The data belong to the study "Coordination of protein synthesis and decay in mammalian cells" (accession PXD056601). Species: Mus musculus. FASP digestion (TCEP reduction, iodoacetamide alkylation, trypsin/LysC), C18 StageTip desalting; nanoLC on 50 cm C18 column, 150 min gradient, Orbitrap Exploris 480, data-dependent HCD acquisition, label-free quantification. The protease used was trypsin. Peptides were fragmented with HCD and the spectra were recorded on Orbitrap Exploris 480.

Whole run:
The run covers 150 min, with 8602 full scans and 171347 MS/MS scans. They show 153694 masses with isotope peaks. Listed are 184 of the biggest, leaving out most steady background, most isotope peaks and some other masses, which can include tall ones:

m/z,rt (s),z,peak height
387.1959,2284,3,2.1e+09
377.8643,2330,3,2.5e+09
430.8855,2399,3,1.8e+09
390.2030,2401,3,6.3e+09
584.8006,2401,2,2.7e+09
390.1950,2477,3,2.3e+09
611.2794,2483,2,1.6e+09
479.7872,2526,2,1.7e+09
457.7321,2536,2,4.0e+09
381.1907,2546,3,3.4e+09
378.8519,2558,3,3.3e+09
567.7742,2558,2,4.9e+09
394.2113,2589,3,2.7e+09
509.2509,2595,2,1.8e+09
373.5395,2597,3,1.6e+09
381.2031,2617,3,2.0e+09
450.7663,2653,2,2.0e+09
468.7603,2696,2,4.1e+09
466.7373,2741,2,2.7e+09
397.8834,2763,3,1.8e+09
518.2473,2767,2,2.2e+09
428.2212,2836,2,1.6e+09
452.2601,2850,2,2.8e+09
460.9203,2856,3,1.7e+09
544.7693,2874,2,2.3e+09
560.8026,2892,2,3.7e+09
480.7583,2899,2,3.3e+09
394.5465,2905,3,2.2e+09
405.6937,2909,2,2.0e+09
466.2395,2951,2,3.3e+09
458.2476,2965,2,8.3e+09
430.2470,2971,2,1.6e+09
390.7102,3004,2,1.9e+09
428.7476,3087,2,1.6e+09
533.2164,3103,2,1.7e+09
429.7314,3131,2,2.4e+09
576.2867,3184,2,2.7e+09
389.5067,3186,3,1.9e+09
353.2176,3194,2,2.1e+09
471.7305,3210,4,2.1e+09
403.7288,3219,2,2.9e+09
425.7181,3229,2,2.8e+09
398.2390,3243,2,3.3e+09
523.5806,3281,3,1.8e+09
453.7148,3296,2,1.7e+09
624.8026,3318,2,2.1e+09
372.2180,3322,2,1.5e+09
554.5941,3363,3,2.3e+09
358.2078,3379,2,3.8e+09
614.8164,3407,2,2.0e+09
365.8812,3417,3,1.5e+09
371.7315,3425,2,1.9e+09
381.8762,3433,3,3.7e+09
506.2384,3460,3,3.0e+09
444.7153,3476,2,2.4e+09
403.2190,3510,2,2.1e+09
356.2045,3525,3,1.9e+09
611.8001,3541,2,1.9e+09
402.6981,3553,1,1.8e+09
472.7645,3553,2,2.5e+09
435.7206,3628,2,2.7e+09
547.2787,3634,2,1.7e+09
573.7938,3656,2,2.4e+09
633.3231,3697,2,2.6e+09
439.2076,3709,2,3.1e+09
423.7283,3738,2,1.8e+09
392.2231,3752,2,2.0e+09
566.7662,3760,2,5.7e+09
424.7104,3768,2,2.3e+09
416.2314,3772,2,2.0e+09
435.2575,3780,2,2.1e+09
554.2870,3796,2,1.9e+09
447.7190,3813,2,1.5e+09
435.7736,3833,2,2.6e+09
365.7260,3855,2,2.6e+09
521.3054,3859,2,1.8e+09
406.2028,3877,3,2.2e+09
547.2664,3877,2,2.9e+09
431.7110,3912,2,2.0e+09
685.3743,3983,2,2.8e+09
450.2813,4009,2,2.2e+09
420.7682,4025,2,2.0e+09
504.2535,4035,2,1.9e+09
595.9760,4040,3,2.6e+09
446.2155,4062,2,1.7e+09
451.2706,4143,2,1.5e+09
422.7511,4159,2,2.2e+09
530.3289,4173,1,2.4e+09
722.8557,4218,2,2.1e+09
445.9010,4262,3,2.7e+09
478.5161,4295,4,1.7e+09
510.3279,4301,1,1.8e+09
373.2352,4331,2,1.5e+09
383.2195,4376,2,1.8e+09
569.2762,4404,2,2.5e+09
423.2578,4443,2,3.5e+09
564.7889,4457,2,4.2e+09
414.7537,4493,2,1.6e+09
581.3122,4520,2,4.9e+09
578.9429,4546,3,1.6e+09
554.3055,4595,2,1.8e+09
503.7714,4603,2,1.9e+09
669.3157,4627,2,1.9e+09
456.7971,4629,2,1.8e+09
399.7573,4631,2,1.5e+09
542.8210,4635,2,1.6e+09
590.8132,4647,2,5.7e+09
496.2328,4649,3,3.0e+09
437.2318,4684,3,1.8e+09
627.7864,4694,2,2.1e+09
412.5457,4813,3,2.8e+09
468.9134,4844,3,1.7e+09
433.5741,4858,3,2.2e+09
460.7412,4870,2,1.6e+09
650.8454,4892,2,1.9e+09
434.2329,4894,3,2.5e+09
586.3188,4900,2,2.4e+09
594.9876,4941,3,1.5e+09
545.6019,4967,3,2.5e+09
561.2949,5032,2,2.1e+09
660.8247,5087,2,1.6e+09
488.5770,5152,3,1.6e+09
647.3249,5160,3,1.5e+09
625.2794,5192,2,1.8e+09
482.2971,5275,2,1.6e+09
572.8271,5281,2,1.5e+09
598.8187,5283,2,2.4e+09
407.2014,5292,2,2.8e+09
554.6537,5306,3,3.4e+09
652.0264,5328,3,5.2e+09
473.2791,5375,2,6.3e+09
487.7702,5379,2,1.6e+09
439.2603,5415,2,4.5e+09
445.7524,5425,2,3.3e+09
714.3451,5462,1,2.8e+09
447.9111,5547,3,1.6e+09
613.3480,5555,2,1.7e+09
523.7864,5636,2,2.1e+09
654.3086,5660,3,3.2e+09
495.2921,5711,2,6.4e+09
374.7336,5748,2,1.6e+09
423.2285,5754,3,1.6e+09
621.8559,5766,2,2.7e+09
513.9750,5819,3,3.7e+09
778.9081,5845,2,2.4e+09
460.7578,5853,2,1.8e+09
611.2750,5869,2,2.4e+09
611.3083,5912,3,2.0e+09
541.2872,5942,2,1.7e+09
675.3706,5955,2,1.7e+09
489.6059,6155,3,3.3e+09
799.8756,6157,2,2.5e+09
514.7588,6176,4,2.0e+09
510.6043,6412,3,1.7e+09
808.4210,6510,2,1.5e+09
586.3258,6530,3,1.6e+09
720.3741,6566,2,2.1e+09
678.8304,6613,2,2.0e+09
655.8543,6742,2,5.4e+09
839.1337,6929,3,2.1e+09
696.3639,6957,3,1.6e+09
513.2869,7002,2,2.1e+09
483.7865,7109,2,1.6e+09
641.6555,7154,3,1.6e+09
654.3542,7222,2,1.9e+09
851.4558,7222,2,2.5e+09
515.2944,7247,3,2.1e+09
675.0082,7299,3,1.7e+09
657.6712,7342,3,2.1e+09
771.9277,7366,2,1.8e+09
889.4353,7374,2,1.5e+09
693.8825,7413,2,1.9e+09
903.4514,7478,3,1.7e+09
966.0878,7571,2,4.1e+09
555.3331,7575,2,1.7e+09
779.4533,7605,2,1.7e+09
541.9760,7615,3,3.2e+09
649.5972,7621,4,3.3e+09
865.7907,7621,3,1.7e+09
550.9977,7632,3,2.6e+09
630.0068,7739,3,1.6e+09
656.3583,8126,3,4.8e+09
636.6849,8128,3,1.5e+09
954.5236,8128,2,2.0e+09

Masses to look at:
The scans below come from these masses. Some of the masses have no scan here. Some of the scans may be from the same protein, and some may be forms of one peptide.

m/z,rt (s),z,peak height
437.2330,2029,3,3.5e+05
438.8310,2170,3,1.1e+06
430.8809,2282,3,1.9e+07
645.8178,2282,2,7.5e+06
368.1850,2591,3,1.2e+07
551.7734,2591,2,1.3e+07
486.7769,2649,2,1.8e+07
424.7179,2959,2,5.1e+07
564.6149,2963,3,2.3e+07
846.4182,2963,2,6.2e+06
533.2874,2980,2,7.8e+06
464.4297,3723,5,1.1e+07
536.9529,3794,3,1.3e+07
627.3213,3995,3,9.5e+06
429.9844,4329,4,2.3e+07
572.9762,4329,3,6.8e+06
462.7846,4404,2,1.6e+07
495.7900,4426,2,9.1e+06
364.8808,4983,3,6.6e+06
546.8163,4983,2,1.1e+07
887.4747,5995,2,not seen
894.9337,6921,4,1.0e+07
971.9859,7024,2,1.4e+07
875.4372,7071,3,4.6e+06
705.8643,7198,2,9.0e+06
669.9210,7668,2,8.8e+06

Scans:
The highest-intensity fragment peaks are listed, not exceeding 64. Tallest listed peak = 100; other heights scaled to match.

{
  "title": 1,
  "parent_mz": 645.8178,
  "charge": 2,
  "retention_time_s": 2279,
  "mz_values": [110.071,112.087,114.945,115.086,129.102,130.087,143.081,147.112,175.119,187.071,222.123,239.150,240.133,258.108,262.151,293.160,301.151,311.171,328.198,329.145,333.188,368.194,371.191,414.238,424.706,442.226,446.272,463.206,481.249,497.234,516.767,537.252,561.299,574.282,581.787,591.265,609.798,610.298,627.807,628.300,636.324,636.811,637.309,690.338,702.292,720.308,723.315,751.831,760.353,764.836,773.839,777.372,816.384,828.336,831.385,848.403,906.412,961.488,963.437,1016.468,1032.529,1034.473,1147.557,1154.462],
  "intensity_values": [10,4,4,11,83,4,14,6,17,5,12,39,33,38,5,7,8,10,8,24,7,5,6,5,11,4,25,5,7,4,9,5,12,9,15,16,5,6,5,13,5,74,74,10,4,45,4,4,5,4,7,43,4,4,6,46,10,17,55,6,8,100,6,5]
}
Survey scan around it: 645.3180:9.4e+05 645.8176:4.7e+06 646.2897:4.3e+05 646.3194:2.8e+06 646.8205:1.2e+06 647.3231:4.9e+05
Proposed peptide: QKAGESEDLASR
Match confidence: high
Protein: Golgin subfamily A member 2 (Golga2, Q921M4)
Assignments: 175.119 -> y1; 262.151 -> y2; 333.188 -> y3; 446.272 -> y4; 561.299 -> y5; 690.338 -> y6; 777.372 -> y7; 906.412 -> y8; 963.437 -> y9; 1034.473 -> y10; 581.787 -> y11^2; 328.198 -> b3; 301.151 -> b6^2; 760.353 -> y7-17; 1016.468 -> y10-18; 239.150 -> b2-18; 240.133 -> b2-17; 311.171 -> b3-17; 368.194 -> b4-17; 497.234 -> b5-17; 828.336 -> b8-17; 636.811 -> p-18^2; 637.309 -> p-17^2; 187.071 -> internal GE; 112.087 -> imm(R-17)
Likely also present: AADALKEQQC[+57.0215]R, 2+, precursor 645.32. Ions: 143.081 -> b2; 258.108 -> b3; 329.145 -> b4; 442.226 -> b5; 463.206 -> y3; 591.265 -> y4; 720.308 -> y5; 848.403 -> y6; 961.488 -> y7; 1032.529 -> y8; 1147.557 -> y9

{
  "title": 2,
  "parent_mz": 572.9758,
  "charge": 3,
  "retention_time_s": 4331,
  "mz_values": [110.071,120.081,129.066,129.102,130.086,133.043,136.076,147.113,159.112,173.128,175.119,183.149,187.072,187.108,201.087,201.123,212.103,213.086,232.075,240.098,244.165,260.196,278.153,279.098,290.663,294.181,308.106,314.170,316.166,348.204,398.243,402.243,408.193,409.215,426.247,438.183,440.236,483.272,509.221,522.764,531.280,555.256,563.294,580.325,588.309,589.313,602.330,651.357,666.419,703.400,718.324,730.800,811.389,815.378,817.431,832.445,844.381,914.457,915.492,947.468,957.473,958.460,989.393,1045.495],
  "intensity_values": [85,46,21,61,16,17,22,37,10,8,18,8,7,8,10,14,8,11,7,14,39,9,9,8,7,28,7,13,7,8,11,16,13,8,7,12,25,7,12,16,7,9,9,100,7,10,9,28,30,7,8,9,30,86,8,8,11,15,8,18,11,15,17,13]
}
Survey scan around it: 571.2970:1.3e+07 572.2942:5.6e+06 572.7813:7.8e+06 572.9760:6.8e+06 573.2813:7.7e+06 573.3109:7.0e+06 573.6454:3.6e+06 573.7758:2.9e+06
Proposed peptide: KVDIPLHVPYDHQR
Match confidence: high
Protein: Platelet-derived growth factor receptor beta (Pdgfrb, P05622)
Assignments: 175.119 -> y1; 440.236 -> y3; 718.324 -> y5; 815.378 -> y6; 408.193 -> y6^2; 666.419 -> b6; 402.243 -> b7^2; 348.204 -> internal PLH; 110.071 -> imm(H); 136.076 -> imm(Y)
Likely also present: VSFC[+57.0215]APGPPGR, 2+, precursor 572.78. Ions: 187.108 -> b2; 426.247 -> y4; 651.357 -> y7; 811.389 -> y8; 958.460 -> y9

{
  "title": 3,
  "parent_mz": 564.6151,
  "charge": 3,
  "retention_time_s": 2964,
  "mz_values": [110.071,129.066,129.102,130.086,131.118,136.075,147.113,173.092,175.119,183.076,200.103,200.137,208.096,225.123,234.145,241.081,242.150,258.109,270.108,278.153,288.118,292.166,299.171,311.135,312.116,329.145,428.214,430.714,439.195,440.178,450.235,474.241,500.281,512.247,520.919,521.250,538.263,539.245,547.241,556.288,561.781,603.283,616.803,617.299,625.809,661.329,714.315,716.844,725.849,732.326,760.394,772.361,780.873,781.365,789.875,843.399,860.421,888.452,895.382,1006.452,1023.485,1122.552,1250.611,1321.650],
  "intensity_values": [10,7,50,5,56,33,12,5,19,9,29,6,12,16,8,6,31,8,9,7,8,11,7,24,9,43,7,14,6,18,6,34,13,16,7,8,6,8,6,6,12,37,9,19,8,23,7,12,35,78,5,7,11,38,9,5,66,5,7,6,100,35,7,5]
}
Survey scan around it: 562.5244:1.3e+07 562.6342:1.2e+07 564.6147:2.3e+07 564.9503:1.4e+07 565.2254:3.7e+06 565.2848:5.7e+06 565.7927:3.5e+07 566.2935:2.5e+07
Proposed peptide: LQEAQVYKEEGNQR
Match confidence: high
Protein: Tetratricopeptide repeat protein 9C (Ttc9c, Q810A3)
Assignments: 175.119 -> y1; 474.241 -> y4; 603.283 -> y5; 732.326 -> y6; 860.421 -> y7; 430.714 -> y7^2; 1023.485 -> y8; 512.247 -> y8^2; 1122.552 -> y9; 561.781 -> y9^2; 1250.611 -> y10; 625.809 -> y10^2; 1321.650 -> y11; 661.329 -> y11^2; 725.849 -> y12^2; 789.875 -> y13^2; 242.150 -> b2; 714.315 -> y6-18; 843.399 -> y7-17; 1006.452 -> y8-17; 616.803 -> y10-18^2; 617.299 -> y10-17^2; 716.844 -> y12-18^2; 780.873 -> y13-18^2; 781.365 -> y13-17^2; 225.123 -> b2-17; 200.103 -> internal AQ; 258.109 -> internal QE; 292.166 -> internal YK; 299.171 -> internal AQV; 311.135 -> internal QEA-18; 329.145 -> internal QEA; 428.214 -> internal EAQV; 136.075 -> imm(Y)

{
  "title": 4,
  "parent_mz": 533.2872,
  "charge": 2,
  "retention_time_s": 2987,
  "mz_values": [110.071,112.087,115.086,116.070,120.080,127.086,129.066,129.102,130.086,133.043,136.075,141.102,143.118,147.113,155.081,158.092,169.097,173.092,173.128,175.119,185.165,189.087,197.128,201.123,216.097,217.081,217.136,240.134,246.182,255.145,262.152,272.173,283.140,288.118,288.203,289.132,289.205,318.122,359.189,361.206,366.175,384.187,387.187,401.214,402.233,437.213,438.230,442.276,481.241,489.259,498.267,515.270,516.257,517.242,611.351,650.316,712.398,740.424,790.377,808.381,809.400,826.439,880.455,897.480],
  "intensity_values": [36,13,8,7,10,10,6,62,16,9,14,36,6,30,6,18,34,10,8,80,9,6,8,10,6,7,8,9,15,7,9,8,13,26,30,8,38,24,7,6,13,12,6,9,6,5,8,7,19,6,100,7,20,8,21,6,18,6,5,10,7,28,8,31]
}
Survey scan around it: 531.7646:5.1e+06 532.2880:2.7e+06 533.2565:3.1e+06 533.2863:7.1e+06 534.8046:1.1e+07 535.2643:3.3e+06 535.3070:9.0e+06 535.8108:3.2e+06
Proposed peptide: APANTIPPER
Match confidence: high
Protein: Mitochondrial antiviral-signaling protein (Mavs, Q8VCF0)
Assignments: 175.119 -> y1; 401.214 -> y3; 498.267 -> y4; 611.351 -> y5; 712.398 -> y6; 826.439 -> y7; 897.480 -> y8; 169.097 -> b2; 240.134 -> b3; 158.092 -> y1-17; 384.187 -> y3-17; 481.241 -> y4-17; 880.455 -> y8-17; 489.259 -> y9-17^2; 437.213 -> b5-18; 141.102 -> a2; 216.097 -> internal NT; 283.140 -> internal PAN; 112.087 -> imm(R-17)

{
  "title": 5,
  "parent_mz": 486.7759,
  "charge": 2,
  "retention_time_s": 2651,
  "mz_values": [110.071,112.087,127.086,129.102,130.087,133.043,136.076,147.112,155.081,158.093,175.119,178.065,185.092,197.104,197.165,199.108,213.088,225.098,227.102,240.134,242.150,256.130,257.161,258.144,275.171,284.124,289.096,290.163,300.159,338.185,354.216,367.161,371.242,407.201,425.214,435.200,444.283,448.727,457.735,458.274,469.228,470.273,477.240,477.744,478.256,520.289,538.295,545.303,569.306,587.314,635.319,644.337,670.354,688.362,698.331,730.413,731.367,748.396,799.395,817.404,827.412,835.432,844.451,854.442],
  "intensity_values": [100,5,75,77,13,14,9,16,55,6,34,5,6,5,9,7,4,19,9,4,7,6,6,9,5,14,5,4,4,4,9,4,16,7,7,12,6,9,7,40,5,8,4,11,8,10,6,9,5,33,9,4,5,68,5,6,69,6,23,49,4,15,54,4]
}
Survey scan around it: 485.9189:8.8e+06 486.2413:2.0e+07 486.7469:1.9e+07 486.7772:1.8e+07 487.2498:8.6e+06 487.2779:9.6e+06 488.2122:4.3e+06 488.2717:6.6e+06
Proposed peptide: KLGELQER
Match confidence: high
Protein: Golgin subfamily A member 2 (Golga2, Q921M4)
Assignments: 175.119 -> y1; 545.303 -> y4; 731.367 -> y6; 844.451 -> y7; 158.093 -> y1-17; 827.412 -> y7-17; 478.256 -> p-17^2; 112.087 -> imm(R-17)

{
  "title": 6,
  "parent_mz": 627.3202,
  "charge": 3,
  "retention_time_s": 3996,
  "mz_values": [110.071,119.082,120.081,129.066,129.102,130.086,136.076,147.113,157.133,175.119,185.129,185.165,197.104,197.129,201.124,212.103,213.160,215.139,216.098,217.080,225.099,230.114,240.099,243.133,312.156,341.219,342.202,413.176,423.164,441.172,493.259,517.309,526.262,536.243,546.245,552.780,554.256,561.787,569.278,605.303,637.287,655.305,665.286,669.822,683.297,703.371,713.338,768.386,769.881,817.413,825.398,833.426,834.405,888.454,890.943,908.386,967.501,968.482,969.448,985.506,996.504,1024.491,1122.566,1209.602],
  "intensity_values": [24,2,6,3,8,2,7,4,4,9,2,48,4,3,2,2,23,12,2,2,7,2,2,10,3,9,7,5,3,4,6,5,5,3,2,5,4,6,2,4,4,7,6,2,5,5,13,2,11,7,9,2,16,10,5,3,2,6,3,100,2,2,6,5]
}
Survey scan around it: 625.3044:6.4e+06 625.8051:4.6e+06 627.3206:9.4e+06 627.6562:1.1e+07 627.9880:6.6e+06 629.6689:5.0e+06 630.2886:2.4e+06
Proposed peptide: VLELSESHPANGEQTIR
Match confidence: high
Protein: Platelet-derived growth factor receptor beta (Pdgfrb, P05622)
Assignments: 175.119 -> y1; 517.309 -> y4; 703.371 -> y6; 817.413 -> y7; 888.454 -> y8; 985.506 -> y9; 493.259 -> y9^2; 1122.566 -> y10; 561.787 -> y10^2; 1209.602 -> y11; 605.303 -> y11^2; 669.822 -> y12^2; 713.338 -> y13^2; 769.881 -> y14^2; 834.405 -> y15^2; 890.943 -> y16^2; 213.160 -> b2; 342.202 -> b3; 967.501 -> y9-18; 968.482 -> y9-17; 552.780 -> y10-18^2; 825.398 -> y15-18^2; 185.165 -> a2; 197.104 -> internal SH-28; 197.129 -> internal TI-18; 201.124 -> internal LS; 212.103 -> internal QT-18; 215.139 -> internal TI; 217.080 -> internal SE; 225.099 -> internal SH; 230.114 -> internal QT; 243.133 -> internal LE; 441.172 -> internal SESH; 110.071 -> imm(H)

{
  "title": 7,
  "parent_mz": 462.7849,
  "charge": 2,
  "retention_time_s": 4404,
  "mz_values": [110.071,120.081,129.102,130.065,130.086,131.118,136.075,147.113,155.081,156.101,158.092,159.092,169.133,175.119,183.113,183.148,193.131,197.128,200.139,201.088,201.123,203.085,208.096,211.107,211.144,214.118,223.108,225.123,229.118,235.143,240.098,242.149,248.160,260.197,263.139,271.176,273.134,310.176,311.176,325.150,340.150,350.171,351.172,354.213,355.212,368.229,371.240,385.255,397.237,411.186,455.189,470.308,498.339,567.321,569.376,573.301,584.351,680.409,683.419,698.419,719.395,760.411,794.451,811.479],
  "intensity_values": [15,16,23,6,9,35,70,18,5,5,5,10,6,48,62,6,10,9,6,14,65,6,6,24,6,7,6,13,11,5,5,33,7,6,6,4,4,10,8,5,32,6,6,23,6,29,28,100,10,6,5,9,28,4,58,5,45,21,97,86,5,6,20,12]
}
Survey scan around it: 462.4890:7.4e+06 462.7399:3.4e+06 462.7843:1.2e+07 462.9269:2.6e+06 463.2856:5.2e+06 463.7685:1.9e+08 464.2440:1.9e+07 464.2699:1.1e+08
Proposed peptide: LQVNVPVR
Match confidence: high
Protein: Platelet-derived growth factor receptor beta (Pdgfrb, P05622)
Assignments: 175.119 -> y1; 371.240 -> y3; 470.308 -> y4; 584.351 -> y5; 683.419 -> y6; 811.479 -> y7; 242.149 -> b2; 158.092 -> y1-17; 354.213 -> y3-17; 567.321 -> y5-17; 794.451 -> y7-17; 225.123 -> b2-17
Likely also present: EVEAIPLR, 2+, precursor 463.77. Ions: 229.118 -> b2; 385.255 -> y3; 498.339 -> y4; 569.376 -> y5; 698.419 -> y6

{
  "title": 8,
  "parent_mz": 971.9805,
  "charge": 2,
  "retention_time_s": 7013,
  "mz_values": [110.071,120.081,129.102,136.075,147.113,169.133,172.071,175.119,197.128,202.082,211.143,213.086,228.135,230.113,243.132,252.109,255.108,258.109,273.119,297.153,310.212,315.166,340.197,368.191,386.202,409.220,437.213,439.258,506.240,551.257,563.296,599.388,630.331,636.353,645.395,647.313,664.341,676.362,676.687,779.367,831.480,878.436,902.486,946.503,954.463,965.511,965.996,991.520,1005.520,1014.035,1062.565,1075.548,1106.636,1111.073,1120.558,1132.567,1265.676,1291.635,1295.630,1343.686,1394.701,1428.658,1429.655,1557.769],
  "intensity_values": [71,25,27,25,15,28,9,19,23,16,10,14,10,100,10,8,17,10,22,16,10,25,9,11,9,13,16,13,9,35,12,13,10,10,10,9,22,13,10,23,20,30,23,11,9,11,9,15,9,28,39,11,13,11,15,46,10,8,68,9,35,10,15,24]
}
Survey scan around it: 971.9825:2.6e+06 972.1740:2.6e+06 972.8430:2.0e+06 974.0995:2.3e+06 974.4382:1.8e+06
Proposed peptide: GNTLYVYGEDMTPTLLR
Match confidence: high
Protein: Negative elongation factor E (Nelfe, P19426)
Assignments: 175.119 -> y1; 599.388 -> y5; 831.480 -> y7; 946.503 -> y8; 1075.548 -> y9; 1132.567 -> y10; 1295.630 -> y11; 1394.701 -> y12; 1557.769 -> y13; 172.071 -> b2; 273.119 -> b3; 386.202 -> b4; 255.108 -> b3-18; 368.191 -> b4-18; 630.331 -> b6-18; 136.075 -> imm(Y)

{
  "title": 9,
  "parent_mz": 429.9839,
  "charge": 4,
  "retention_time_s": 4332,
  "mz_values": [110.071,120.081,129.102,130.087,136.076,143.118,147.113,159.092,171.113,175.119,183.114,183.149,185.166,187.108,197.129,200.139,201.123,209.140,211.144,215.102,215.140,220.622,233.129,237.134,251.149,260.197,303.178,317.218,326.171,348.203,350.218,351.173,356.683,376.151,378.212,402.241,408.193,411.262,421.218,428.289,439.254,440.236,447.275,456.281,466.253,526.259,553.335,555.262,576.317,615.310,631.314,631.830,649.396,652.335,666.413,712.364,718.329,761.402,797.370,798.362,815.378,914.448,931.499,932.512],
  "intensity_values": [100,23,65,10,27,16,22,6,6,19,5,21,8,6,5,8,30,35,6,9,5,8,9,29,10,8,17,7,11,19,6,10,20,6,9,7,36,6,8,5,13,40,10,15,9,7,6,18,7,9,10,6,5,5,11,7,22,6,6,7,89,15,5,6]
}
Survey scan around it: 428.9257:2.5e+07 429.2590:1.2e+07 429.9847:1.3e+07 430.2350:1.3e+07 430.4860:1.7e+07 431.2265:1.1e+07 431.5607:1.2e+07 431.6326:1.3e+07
The same neutral mass as scan 2, at another charge and at about the same time. Recurring here: scan 2's b6, b7^2, y1, y3, y5, y6 and y6^2.
Proposed peptide: KVDIPLHVPYDHQR
Match confidence: high
Protein: Platelet-derived growth factor receptor beta (Pdgfrb, P05622)
Assignments: 175.119 -> y1; 303.178 -> y2; 440.236 -> y3; 220.622 -> y3^2; 555.262 -> y4; 718.329 -> y5; 815.378 -> y6; 408.193 -> y6^2; 914.448 -> y7; 526.259 -> y8^2; 351.173 -> y8^3; 421.218 -> y10^3; 456.281 -> b4; 553.335 -> b5; 666.413 -> b6; 402.241 -> b7^2; 797.370 -> y6-18; 211.144 -> b2-17; 326.171 -> b3-17; 439.254 -> b4-17; 649.396 -> b6-17; 428.289 -> a4; 187.108 -> internal VD-28; 197.129 -> internal VP; 209.140 -> internal HV-28; 215.102 -> internal VD; 237.134 -> internal HV; 251.149 -> internal LH; 348.203 -> internal PLH; 350.218 -> internal LHV; 376.151 -> internal PYD; 110.071 -> imm(H); 136.076 -> imm(Y)

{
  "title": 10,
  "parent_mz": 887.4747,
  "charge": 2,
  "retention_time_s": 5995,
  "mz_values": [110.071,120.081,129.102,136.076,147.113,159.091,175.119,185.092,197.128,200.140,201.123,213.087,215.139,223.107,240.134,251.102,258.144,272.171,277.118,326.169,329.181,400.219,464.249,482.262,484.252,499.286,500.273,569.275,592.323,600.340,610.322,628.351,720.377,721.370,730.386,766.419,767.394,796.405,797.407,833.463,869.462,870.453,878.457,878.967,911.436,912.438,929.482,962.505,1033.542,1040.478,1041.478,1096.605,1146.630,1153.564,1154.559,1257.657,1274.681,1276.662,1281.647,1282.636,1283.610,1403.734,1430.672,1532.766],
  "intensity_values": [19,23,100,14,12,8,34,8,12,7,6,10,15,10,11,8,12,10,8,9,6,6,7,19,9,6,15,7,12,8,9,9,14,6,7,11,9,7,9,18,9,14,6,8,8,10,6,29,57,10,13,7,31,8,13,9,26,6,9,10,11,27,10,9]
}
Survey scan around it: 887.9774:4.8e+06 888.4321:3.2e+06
Proposed peptide: ELKEQLAELQNGFVR
Match confidence: high
Protein: Golgin subfamily A member 2 (Golga2, Q921M4)
Assignments: 175.119 -> y1; 592.323 -> y5; 720.377 -> y6; 833.463 -> y7; 962.505 -> y8; 1033.542 -> y9; 1146.630 -> y10; 1274.681 -> y11; 1403.734 -> y12; 766.419 -> y13^2; 500.273 -> b4; 1257.657 -> y11-17; 482.262 -> b4-18; 610.322 -> b5-18; 215.139 -> a2; 878.967 -> p-17^2; 240.134 -> internal KE-18; 258.144 -> internal KE; 499.286 -> internal LKEQ; 120.081 -> imm(F)

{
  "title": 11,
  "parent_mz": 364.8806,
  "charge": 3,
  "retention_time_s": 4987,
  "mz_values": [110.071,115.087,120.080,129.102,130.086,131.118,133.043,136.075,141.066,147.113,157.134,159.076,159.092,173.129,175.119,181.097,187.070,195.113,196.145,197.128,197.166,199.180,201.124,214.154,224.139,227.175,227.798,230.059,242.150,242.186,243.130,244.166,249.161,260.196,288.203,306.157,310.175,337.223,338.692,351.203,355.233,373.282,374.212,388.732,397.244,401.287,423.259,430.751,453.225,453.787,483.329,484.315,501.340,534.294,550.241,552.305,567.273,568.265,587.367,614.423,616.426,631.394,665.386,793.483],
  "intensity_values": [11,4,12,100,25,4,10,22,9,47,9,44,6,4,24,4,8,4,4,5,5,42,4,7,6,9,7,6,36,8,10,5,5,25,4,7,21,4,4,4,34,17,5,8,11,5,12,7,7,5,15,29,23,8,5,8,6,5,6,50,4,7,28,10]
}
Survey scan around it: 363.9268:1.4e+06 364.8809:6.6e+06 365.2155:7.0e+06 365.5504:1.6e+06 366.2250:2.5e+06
Proposed peptide: DALKLELYK
Match confidence: high
Protein: Golgin subfamily A member 2 (Golga2, Q921M4)
Assignments: 147.113 -> y1; 310.175 -> y2; 423.259 -> y3; 552.305 -> y4; 665.386 -> y5; 793.483 -> y6; 397.244 -> y6^2; 453.787 -> y7^2; 187.070 -> b2; 129.102 -> y1-18; 130.086 -> y1-17; 534.294 -> y4-18; 388.732 -> y6-17^2; 159.076 -> a2; 484.315 -> internal LKLE; 136.075 -> imm(Y)

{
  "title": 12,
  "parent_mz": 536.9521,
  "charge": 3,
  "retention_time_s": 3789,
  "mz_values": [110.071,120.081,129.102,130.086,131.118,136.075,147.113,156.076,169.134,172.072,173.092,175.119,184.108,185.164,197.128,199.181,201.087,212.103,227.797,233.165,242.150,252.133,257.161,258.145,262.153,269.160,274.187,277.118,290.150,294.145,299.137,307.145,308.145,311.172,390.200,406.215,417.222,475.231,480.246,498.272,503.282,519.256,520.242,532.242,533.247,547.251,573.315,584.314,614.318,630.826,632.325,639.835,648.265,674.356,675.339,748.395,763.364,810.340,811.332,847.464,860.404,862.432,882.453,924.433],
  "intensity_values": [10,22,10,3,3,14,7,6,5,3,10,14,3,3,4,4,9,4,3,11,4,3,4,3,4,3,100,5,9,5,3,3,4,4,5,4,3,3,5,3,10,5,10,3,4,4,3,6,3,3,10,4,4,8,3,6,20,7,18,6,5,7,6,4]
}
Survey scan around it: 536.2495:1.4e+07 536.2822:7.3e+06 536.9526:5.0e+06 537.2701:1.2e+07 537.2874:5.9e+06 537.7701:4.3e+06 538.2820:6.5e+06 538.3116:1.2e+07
Proposed peptide: AELQTALAHTQQAAR
Match confidence: high
Protein: Golgin subfamily A member 2 (Golga2, Q921M4)
Assignments: 175.119 -> y1; 573.315 -> y5; 674.356 -> y6; 406.215 -> y7^2; 882.453 -> y8; 498.272 -> y9^2; 584.314 -> y11^2; 201.087 -> b2; 614.318 -> b6; 639.835 -> y12-17^2; 173.092 -> a2; 110.071 -> imm(H)

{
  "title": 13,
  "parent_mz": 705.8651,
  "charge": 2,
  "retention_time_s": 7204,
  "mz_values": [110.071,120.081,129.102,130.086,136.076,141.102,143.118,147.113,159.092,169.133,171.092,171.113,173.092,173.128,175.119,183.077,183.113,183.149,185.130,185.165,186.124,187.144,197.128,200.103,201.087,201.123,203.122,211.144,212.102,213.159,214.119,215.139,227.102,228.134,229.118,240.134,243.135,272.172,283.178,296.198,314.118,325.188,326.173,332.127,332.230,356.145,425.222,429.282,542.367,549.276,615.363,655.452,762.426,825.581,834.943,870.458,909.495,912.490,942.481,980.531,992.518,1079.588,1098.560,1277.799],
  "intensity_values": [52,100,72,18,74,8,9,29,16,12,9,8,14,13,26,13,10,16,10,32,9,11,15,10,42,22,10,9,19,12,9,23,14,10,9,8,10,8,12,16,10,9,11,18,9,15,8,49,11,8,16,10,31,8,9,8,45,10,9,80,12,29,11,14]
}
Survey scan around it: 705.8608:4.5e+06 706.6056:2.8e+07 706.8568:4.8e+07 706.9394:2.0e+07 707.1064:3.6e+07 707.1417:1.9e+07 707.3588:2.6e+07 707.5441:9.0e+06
Proposed peptide: EAMVAFFNAAIAR
Match confidence: high
Protein: Golgin subfamily A member 2 (Golga2, Q921M4)
Assignments: 175.119 -> y1; 615.363 -> y6; 762.426 -> y7; 909.495 -> y8; 980.531 -> y9; 201.087 -> b2; 332.127 -> b3; 183.077 -> b2-18; 314.118 -> b3-18; 173.092 -> a2; 120.081 -> imm(F)

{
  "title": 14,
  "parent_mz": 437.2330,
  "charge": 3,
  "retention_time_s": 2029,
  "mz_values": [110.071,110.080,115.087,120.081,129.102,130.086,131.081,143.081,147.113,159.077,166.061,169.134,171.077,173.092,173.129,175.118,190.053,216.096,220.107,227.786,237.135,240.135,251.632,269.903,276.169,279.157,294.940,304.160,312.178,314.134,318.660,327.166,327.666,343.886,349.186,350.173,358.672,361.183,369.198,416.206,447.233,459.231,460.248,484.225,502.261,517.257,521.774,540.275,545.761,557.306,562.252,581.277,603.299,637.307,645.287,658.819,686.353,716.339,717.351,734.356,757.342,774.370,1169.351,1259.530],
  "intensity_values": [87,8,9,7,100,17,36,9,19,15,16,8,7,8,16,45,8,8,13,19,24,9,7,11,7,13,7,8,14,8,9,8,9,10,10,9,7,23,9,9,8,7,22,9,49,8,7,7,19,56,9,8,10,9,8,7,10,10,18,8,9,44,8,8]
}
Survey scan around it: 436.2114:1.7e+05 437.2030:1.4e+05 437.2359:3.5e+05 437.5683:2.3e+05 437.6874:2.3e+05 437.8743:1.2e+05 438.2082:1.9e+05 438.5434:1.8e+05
Proposed peptide: VHTASKEPVADR
Match confidence: high
Protein: Centrosomal protein of 68 kDa (Cep68, Q8C0D9)
Assignments: 175.118 -> y1; 361.183 -> y3; 460.248 -> y4; 557.306 -> y5; 279.157 -> y5^2; 686.353 -> y6; 237.135 -> b2; 540.275 -> y5-17; 304.160 -> b6-17^2; 502.261 -> b10-17^2; 110.071 -> imm(H)

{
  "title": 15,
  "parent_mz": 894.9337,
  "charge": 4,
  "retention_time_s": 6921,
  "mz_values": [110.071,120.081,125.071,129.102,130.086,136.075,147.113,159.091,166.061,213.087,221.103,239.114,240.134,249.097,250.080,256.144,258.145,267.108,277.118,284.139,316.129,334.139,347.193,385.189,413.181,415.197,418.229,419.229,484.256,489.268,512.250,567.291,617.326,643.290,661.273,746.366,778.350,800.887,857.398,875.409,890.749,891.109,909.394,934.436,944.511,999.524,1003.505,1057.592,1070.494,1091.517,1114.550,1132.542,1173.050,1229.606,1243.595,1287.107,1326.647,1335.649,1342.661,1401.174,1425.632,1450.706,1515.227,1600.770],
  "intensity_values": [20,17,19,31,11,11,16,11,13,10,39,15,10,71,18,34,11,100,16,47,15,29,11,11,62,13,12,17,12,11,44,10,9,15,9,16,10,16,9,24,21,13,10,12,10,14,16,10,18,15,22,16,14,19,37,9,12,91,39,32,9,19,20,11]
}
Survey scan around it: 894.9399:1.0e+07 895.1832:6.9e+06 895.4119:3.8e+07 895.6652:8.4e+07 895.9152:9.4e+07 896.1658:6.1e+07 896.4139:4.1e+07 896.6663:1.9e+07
Proposed peptide: KLEMSELLLQQFSSQSSAAGGNEQLQHAMEER
Match confidence: low
Protein: Golgin subfamily A member 2 (Golga2, Q921M4), if the peptide is right
Assignments: 944.511 -> b8; 1057.592 -> b9; 415.197 -> y3-18; 484.256 -> b4-18; 110.071 -> imm(H); 120.081 -> imm(F)
Likely also present: EHPWEVMPDLYFYRDPEEIEKEEQAAAEK, 4+, precursor 895.42. Ions: 147.113 -> y1; 267.108 -> b2; 347.193 -> y3; 418.229 -> y4; 489.268 -> y5; 617.326 -> y6; 746.366 -> y7; 778.350 -> b6; 875.409 -> y8; 909.394 -> b7; 1003.505 -> y9; 1132.542 -> y10; 1600.770 -> y14

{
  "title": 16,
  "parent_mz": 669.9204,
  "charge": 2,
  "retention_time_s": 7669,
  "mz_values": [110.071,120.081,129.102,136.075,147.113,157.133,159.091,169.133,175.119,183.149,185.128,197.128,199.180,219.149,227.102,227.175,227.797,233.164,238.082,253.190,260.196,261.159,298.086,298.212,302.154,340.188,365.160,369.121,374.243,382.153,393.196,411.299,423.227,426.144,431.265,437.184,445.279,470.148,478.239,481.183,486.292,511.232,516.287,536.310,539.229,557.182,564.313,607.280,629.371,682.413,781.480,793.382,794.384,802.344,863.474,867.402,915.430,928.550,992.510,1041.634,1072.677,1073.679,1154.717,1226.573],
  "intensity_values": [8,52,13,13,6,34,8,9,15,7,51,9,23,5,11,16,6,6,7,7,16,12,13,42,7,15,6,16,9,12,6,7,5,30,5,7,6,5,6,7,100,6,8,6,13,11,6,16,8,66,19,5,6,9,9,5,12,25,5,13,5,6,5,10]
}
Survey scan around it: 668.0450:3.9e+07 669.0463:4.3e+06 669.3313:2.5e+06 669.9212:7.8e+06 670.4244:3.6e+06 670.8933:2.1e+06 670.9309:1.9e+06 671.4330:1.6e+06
Proposed peptide: ALLKHLDLFLR
Match confidence: low
Protein: MSL complex subunit 3B (Msl3b, G3X992), if the peptide is right
Assignments: 175.119 -> y1; 185.128 -> b2; 298.212 -> b3; 157.133 -> a2; 374.243 -> internal LFL; 110.071 -> imm(H); 120.081 -> imm(F)

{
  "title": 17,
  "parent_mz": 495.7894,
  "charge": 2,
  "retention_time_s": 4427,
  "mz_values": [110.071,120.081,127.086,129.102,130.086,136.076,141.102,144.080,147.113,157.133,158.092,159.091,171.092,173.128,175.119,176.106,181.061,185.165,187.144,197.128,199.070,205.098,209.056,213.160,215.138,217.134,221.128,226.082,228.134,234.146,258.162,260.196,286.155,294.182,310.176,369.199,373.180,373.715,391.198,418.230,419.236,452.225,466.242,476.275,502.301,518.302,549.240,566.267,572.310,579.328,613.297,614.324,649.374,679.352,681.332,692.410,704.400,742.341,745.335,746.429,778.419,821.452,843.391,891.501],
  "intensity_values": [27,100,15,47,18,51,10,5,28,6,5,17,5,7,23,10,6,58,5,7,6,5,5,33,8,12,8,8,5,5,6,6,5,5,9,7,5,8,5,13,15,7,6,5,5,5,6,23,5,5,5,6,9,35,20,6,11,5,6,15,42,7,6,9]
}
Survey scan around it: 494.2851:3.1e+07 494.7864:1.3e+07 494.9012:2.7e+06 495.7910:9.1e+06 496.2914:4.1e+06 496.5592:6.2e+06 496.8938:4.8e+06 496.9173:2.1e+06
Proposed peptide: VLVLNGGYR
Match confidence: high
Protein: DNA/RNA-binding protein KIN17 (Kin, Q8K339)
Assignments: 175.119 -> y1; 452.225 -> y4; 566.267 -> y5; 679.352 -> y6; 778.419 -> y7; 891.501 -> y8; 213.160 -> b2; 158.092 -> y1-17; 549.240 -> y5-17; 185.165 -> a2; 136.076 -> imm(Y)

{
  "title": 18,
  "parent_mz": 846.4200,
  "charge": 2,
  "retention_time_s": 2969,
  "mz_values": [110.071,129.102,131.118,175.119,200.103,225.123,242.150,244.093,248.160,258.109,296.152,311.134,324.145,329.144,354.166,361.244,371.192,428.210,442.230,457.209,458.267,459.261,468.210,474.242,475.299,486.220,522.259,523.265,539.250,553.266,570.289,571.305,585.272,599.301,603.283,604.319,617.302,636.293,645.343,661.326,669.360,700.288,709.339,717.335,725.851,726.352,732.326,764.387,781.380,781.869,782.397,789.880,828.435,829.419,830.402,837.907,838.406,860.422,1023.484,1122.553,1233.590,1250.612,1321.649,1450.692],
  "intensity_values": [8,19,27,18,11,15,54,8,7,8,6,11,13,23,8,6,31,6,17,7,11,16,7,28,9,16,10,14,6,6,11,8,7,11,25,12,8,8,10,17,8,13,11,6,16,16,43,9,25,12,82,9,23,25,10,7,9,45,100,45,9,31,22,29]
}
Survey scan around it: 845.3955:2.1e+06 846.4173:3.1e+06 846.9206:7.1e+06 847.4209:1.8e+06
Same neutral mass as scan 3, at another charge and at about the same time. Shared peaks include scan 3's y7, y8, y9, y10, y11, y11^2, y12^2 and y13^2.
Proposed peptide: LQEAQVYKEEGNQR
Match confidence: high
Protein: Tetratricopeptide repeat protein 9C (Ttc9c, Q810A3)
Assignments: 175.119 -> y1; 474.242 -> y4; 603.283 -> y5; 732.326 -> y6; 860.422 -> y7; 1023.484 -> y8; 1122.553 -> y9; 1250.612 -> y10; 1321.649 -> y11; 661.326 -> y11^2; 1450.692 -> y12; 725.851 -> y12^2; 789.880 -> y13^2; 242.150 -> b2; 371.192 -> b3; 442.230 -> b4; 570.289 -> b5; 669.360 -> b6; 585.272 -> y5-18; 1233.590 -> y10-17; 617.302 -> y10-17^2; 717.335 -> y12-17^2; 225.123 -> b2-17; 354.166 -> b3-17; 553.266 -> b5-17; 837.907 -> p-17^2; 200.103 -> internal AQ; 258.109 -> internal QE; 311.134 -> internal QEA-18; 329.144 -> internal QEA; 726.352 -> y12^2+i; 838.406 -> p-17^2+i

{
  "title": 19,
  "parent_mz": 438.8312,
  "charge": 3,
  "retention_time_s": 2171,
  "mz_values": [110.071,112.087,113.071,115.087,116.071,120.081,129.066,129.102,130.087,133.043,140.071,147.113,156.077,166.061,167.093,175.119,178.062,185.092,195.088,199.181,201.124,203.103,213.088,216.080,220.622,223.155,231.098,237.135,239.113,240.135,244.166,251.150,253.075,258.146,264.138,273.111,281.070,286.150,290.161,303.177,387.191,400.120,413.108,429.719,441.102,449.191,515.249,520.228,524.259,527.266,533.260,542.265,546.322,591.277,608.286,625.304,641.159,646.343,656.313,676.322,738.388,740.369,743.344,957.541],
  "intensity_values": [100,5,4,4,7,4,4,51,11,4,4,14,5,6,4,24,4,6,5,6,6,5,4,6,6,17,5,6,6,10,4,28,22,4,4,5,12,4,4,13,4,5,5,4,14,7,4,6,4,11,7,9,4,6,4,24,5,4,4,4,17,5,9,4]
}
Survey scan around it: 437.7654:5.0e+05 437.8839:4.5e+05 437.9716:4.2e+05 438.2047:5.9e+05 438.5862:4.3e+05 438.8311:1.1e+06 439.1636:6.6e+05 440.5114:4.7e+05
Proposed peptide: C[+39.9949]HC[+57.0215]MSESHQR
Match confidence: medium
Protein: DNA/RNA-binding protein KIN17 (Kin, Q8K339), if the peptide is right
Assignments: 175.119 -> y1; 303.177 -> y2; 220.622 -> y3^2; 527.266 -> y4; 264.138 -> y4^2; 656.313 -> y5; 743.344 -> y6; 281.070 -> b2; 441.102 -> b3; 286.150 -> y2-17; 641.159 -> b5-18; 253.075 -> a2; 413.108 -> a3; 110.071 -> imm(H); 112.087 -> imm(R-17); 133.043 -> imm(C(cam))

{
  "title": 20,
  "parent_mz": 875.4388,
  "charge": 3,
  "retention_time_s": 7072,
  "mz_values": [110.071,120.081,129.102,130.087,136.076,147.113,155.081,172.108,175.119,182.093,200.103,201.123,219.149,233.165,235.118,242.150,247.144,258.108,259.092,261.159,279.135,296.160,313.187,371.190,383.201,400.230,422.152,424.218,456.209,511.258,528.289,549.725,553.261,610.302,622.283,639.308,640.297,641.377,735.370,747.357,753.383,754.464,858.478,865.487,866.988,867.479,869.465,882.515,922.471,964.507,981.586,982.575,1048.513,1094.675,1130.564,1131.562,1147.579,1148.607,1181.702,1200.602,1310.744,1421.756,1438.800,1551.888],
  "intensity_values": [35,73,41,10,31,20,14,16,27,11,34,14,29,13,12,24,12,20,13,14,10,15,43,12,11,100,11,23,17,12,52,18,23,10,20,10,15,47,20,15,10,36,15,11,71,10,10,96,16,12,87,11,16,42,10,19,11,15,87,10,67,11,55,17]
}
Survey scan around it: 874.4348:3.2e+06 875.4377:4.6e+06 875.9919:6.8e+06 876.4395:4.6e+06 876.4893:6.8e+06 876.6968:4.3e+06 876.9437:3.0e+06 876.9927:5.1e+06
Proposed peptide: FVEEYIPTQEIQVTSIHWNYK
Match confidence: fairly high
Protein: Rab-like protein 6 (Rabl6, Q5U3K5)
Assignments: 147.113 -> y1; 424.218 -> y3; 610.302 -> y4; 747.357 -> y5; 1048.513 -> y8; 1147.579 -> y9; 922.471 -> y15^2; 247.144 -> b2; 129.102 -> y1-18; 130.087 -> y1-17; 1130.564 -> y9-17; 219.149 -> a2; 110.071 -> imm(H); 120.081 -> imm(F); 136.076 -> imm(Y)

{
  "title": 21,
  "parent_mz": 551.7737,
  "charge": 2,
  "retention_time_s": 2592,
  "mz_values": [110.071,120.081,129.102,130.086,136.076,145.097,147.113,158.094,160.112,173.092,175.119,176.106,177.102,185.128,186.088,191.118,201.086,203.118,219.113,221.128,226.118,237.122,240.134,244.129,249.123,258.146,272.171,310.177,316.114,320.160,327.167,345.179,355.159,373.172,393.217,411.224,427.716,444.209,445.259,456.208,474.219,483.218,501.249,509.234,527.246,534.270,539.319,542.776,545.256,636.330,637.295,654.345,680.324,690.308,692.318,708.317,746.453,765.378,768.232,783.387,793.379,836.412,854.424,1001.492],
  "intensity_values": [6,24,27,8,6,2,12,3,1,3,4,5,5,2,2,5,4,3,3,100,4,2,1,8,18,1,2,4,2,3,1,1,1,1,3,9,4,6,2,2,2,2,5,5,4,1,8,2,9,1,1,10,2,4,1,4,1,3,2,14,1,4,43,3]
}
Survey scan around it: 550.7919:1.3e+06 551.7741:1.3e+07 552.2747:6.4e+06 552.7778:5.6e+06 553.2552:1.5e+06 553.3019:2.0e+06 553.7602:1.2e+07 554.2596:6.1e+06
Proposed peptide: TFAEDKTYK
Match confidence: high
Protein: Mitochondrial antiviral-signaling protein (Mavs, Q8VCF0)
Assignments: 147.113 -> y1; 310.177 -> y2; 411.224 -> y3; 539.319 -> y4; 654.345 -> y5; 783.387 -> y6; 854.424 -> y7; 427.716 -> y7^2; 1001.492 -> y8; 501.249 -> y8^2; 249.123 -> b2; 320.160 -> b3; 692.318 -> b6; 793.379 -> b7; 129.102 -> y1-18; 130.086 -> y1-17; 393.217 -> y3-18; 636.330 -> y5-18; 765.378 -> y6-18; 836.412 -> y7-18; 221.128 -> a2; 173.092 -> internal AE-28; 191.118 -> internal FA-28; 201.086 -> internal AE; 219.113 -> internal FA; 244.129 -> internal DK; 316.114 -> internal AED; 327.167 -> internal DKT-18; 345.179 -> internal DKT; 355.159 -> internal EDK-18; 373.172 -> internal EDK; 444.209 -> internal AEDK; 474.219 -> internal EDKT; 120.081 -> imm(F); 136.076 -> imm(Y)

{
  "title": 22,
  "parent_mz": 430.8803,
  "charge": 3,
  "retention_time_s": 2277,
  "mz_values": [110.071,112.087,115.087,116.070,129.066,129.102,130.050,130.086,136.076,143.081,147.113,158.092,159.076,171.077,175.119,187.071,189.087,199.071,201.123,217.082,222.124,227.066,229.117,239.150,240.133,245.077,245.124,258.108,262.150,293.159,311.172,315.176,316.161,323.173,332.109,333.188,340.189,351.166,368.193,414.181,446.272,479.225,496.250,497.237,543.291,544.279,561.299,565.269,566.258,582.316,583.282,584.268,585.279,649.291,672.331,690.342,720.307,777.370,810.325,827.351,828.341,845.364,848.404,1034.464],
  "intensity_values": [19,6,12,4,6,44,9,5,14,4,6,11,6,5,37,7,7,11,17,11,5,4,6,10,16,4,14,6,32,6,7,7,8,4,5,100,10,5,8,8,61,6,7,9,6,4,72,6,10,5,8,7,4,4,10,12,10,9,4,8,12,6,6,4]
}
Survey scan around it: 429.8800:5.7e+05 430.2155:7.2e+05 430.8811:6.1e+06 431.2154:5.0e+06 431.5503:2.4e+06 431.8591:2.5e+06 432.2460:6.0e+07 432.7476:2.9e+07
Same neutral mass as scan 1, in a different charge state and at about the same time. The peaks in common include scan 1's y1, y2, y3, y4, y5, y6 and y7.
Proposed peptide: QKAGESEDLASR
Match confidence: high
Protein: Golgin subfamily A member 2 (Golga2, Q921M4)
Assignments: 175.119 -> y1; 262.150 -> y2; 333.188 -> y3; 446.272 -> y4; 561.299 -> y5; 690.342 -> y6; 777.370 -> y7; 845.364 -> b8; 158.092 -> y1-17; 245.124 -> y2-17; 315.176 -> y3-18; 316.161 -> y3-17; 543.291 -> y5-18; 672.331 -> y6-18; 239.150 -> b2-18; 240.133 -> b2-17; 311.172 -> b3-17; 368.193 -> b4-17; 496.250 -> b5-18; 497.237 -> b5-17; 583.282 -> b6-18; 584.268 -> b6-17; 827.351 -> b8-18; 828.341 -> b8-17; 414.181 -> b8-18^2; 129.066 -> internal AG; 159.076 -> internal AS; 187.071 -> internal GE; 189.087 -> internal ES-28; 199.071 -> internal ES-18; 201.123 -> internal DL-28; 217.082 -> internal ES; 227.066 -> internal ED-18; 229.117 -> internal DL; 245.077 -> internal ED; 258.108 -> internal AGE; 332.109 -> internal SED; 112.087 -> imm(R-17)

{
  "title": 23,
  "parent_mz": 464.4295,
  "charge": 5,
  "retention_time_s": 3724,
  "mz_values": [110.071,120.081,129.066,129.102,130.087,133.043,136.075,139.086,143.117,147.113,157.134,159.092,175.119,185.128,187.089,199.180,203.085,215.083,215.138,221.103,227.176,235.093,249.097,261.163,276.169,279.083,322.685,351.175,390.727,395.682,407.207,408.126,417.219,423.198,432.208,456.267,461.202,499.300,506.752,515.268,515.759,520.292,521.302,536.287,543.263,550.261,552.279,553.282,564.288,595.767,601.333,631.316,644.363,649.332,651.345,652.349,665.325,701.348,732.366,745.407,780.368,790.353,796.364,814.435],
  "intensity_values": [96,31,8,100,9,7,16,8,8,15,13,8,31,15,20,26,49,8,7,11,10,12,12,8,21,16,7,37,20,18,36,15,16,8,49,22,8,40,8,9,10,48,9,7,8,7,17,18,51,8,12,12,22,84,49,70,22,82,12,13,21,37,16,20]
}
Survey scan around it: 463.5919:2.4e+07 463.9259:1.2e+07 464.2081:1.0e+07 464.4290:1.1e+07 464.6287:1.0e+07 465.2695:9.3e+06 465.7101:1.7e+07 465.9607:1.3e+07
Proposed peptide: LQHGLEGHTGC[+57.0215]VNTLHFNQR
Match confidence: fairly high
Protein: DDB1- and CUL4-associated factor 8 (Dcaf8, Q8N7N5)
Assignments: 175.119 -> y1; 417.219 -> y3; 564.288 -> y4; 701.348 -> y5; 351.175 -> y5^2; 814.435 -> y6; 515.268 -> y8^2; 515.759 -> b10^2; 595.767 -> b11^2; 506.752 -> b10-18^2; 110.071 -> imm(H); 120.081 -> imm(F); 133.043 -> imm(C(cam))
Likely also present: M[+15.9949]MEIMTR, 2+, precursor 464.21. Ions: 276.169 -> y2; 279.083 -> b2; 407.207 -> y3; 408.126 -> b3; 520.292 -> y4; 649.332 -> y5; 780.368 -> y6

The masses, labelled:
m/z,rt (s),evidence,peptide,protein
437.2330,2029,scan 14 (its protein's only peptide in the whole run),VHTASKEPVADR,Cep68 (rests on one peptide)
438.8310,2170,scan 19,C[+39.9949]HC[+57.0215]MSESHQR (uncertain),"Kin, if the peptide is right"
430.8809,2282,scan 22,QKAGESEDLASR,Golga2
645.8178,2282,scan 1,QKAGESEDLASR,Golga2
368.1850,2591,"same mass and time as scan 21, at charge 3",TFAEDKTYK,Mavs
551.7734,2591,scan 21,TFAEDKTYK,Mavs
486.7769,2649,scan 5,KLGELQER,Golga2
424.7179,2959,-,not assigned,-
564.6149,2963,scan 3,LQEAQVYKEEGNQR,Ttc9c
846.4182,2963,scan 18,LQEAQVYKEEGNQR,Ttc9c
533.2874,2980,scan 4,APANTIPPER,Mavs
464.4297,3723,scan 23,LQHGLEGHTGC[+57.0215]VNTLHFNQR,Dcaf8
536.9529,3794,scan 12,AELQTALAHTQQAAR,Golga2
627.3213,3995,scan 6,VLELSESHPANGEQTIR,Pdgfrb
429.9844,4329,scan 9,KVDIPLHVPYDHQR,Pdgfrb
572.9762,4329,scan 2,KVDIPLHVPYDHQR,Pdgfrb
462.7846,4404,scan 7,LQVNVPVR,Pdgfrb
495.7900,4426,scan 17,VLVLNGGYR,Kin
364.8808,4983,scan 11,DALKLELYK,Golga2
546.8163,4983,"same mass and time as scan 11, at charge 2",DALKLELYK,Golga2
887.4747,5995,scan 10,ELKEQLAELQNGFVR,Golga2
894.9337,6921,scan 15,KLEMSELLLQQFSSQSSAAGGNEQLQHAMEER (only a guess),"Golga2, if the peptide is right"
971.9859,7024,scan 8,GNTLYVYGEDMTPTLLR,Nelfe
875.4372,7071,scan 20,FVEEYIPTQEIQVTSIHWNYK,Rabl6
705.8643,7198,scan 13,EAMVAFFNAAIAR,Golga2
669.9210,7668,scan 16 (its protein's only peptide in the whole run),ALLKHLDLFLR (only a guess),"Msl3b, if the peptide is right (rests on one peptide)"

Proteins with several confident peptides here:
- Scans 1, 5, 10, 11, 12, 13 and 22: 6 peptides of Golgin subfamily A member 2 (Golga2, Q921M4). These scans cover residues 231-257, 294-302, 544-558, 583-590 and 731-743 of its 999 residues. Scan 15 may belong here too.
- Scans 2, 6, 7 and 9: 3 peptides of Platelet-derived growth factor receptor beta (Pdgfrb, P05622). These scans cover residues 163-176 and 410-434 of its 1098 residues.
- Scans 4 and 21: 2 peptides of Mitochondrial antiviral-signaling protein (Mavs, Q8VCF0). These scans cover residues 2-10 and 347-356 of its 503 residues.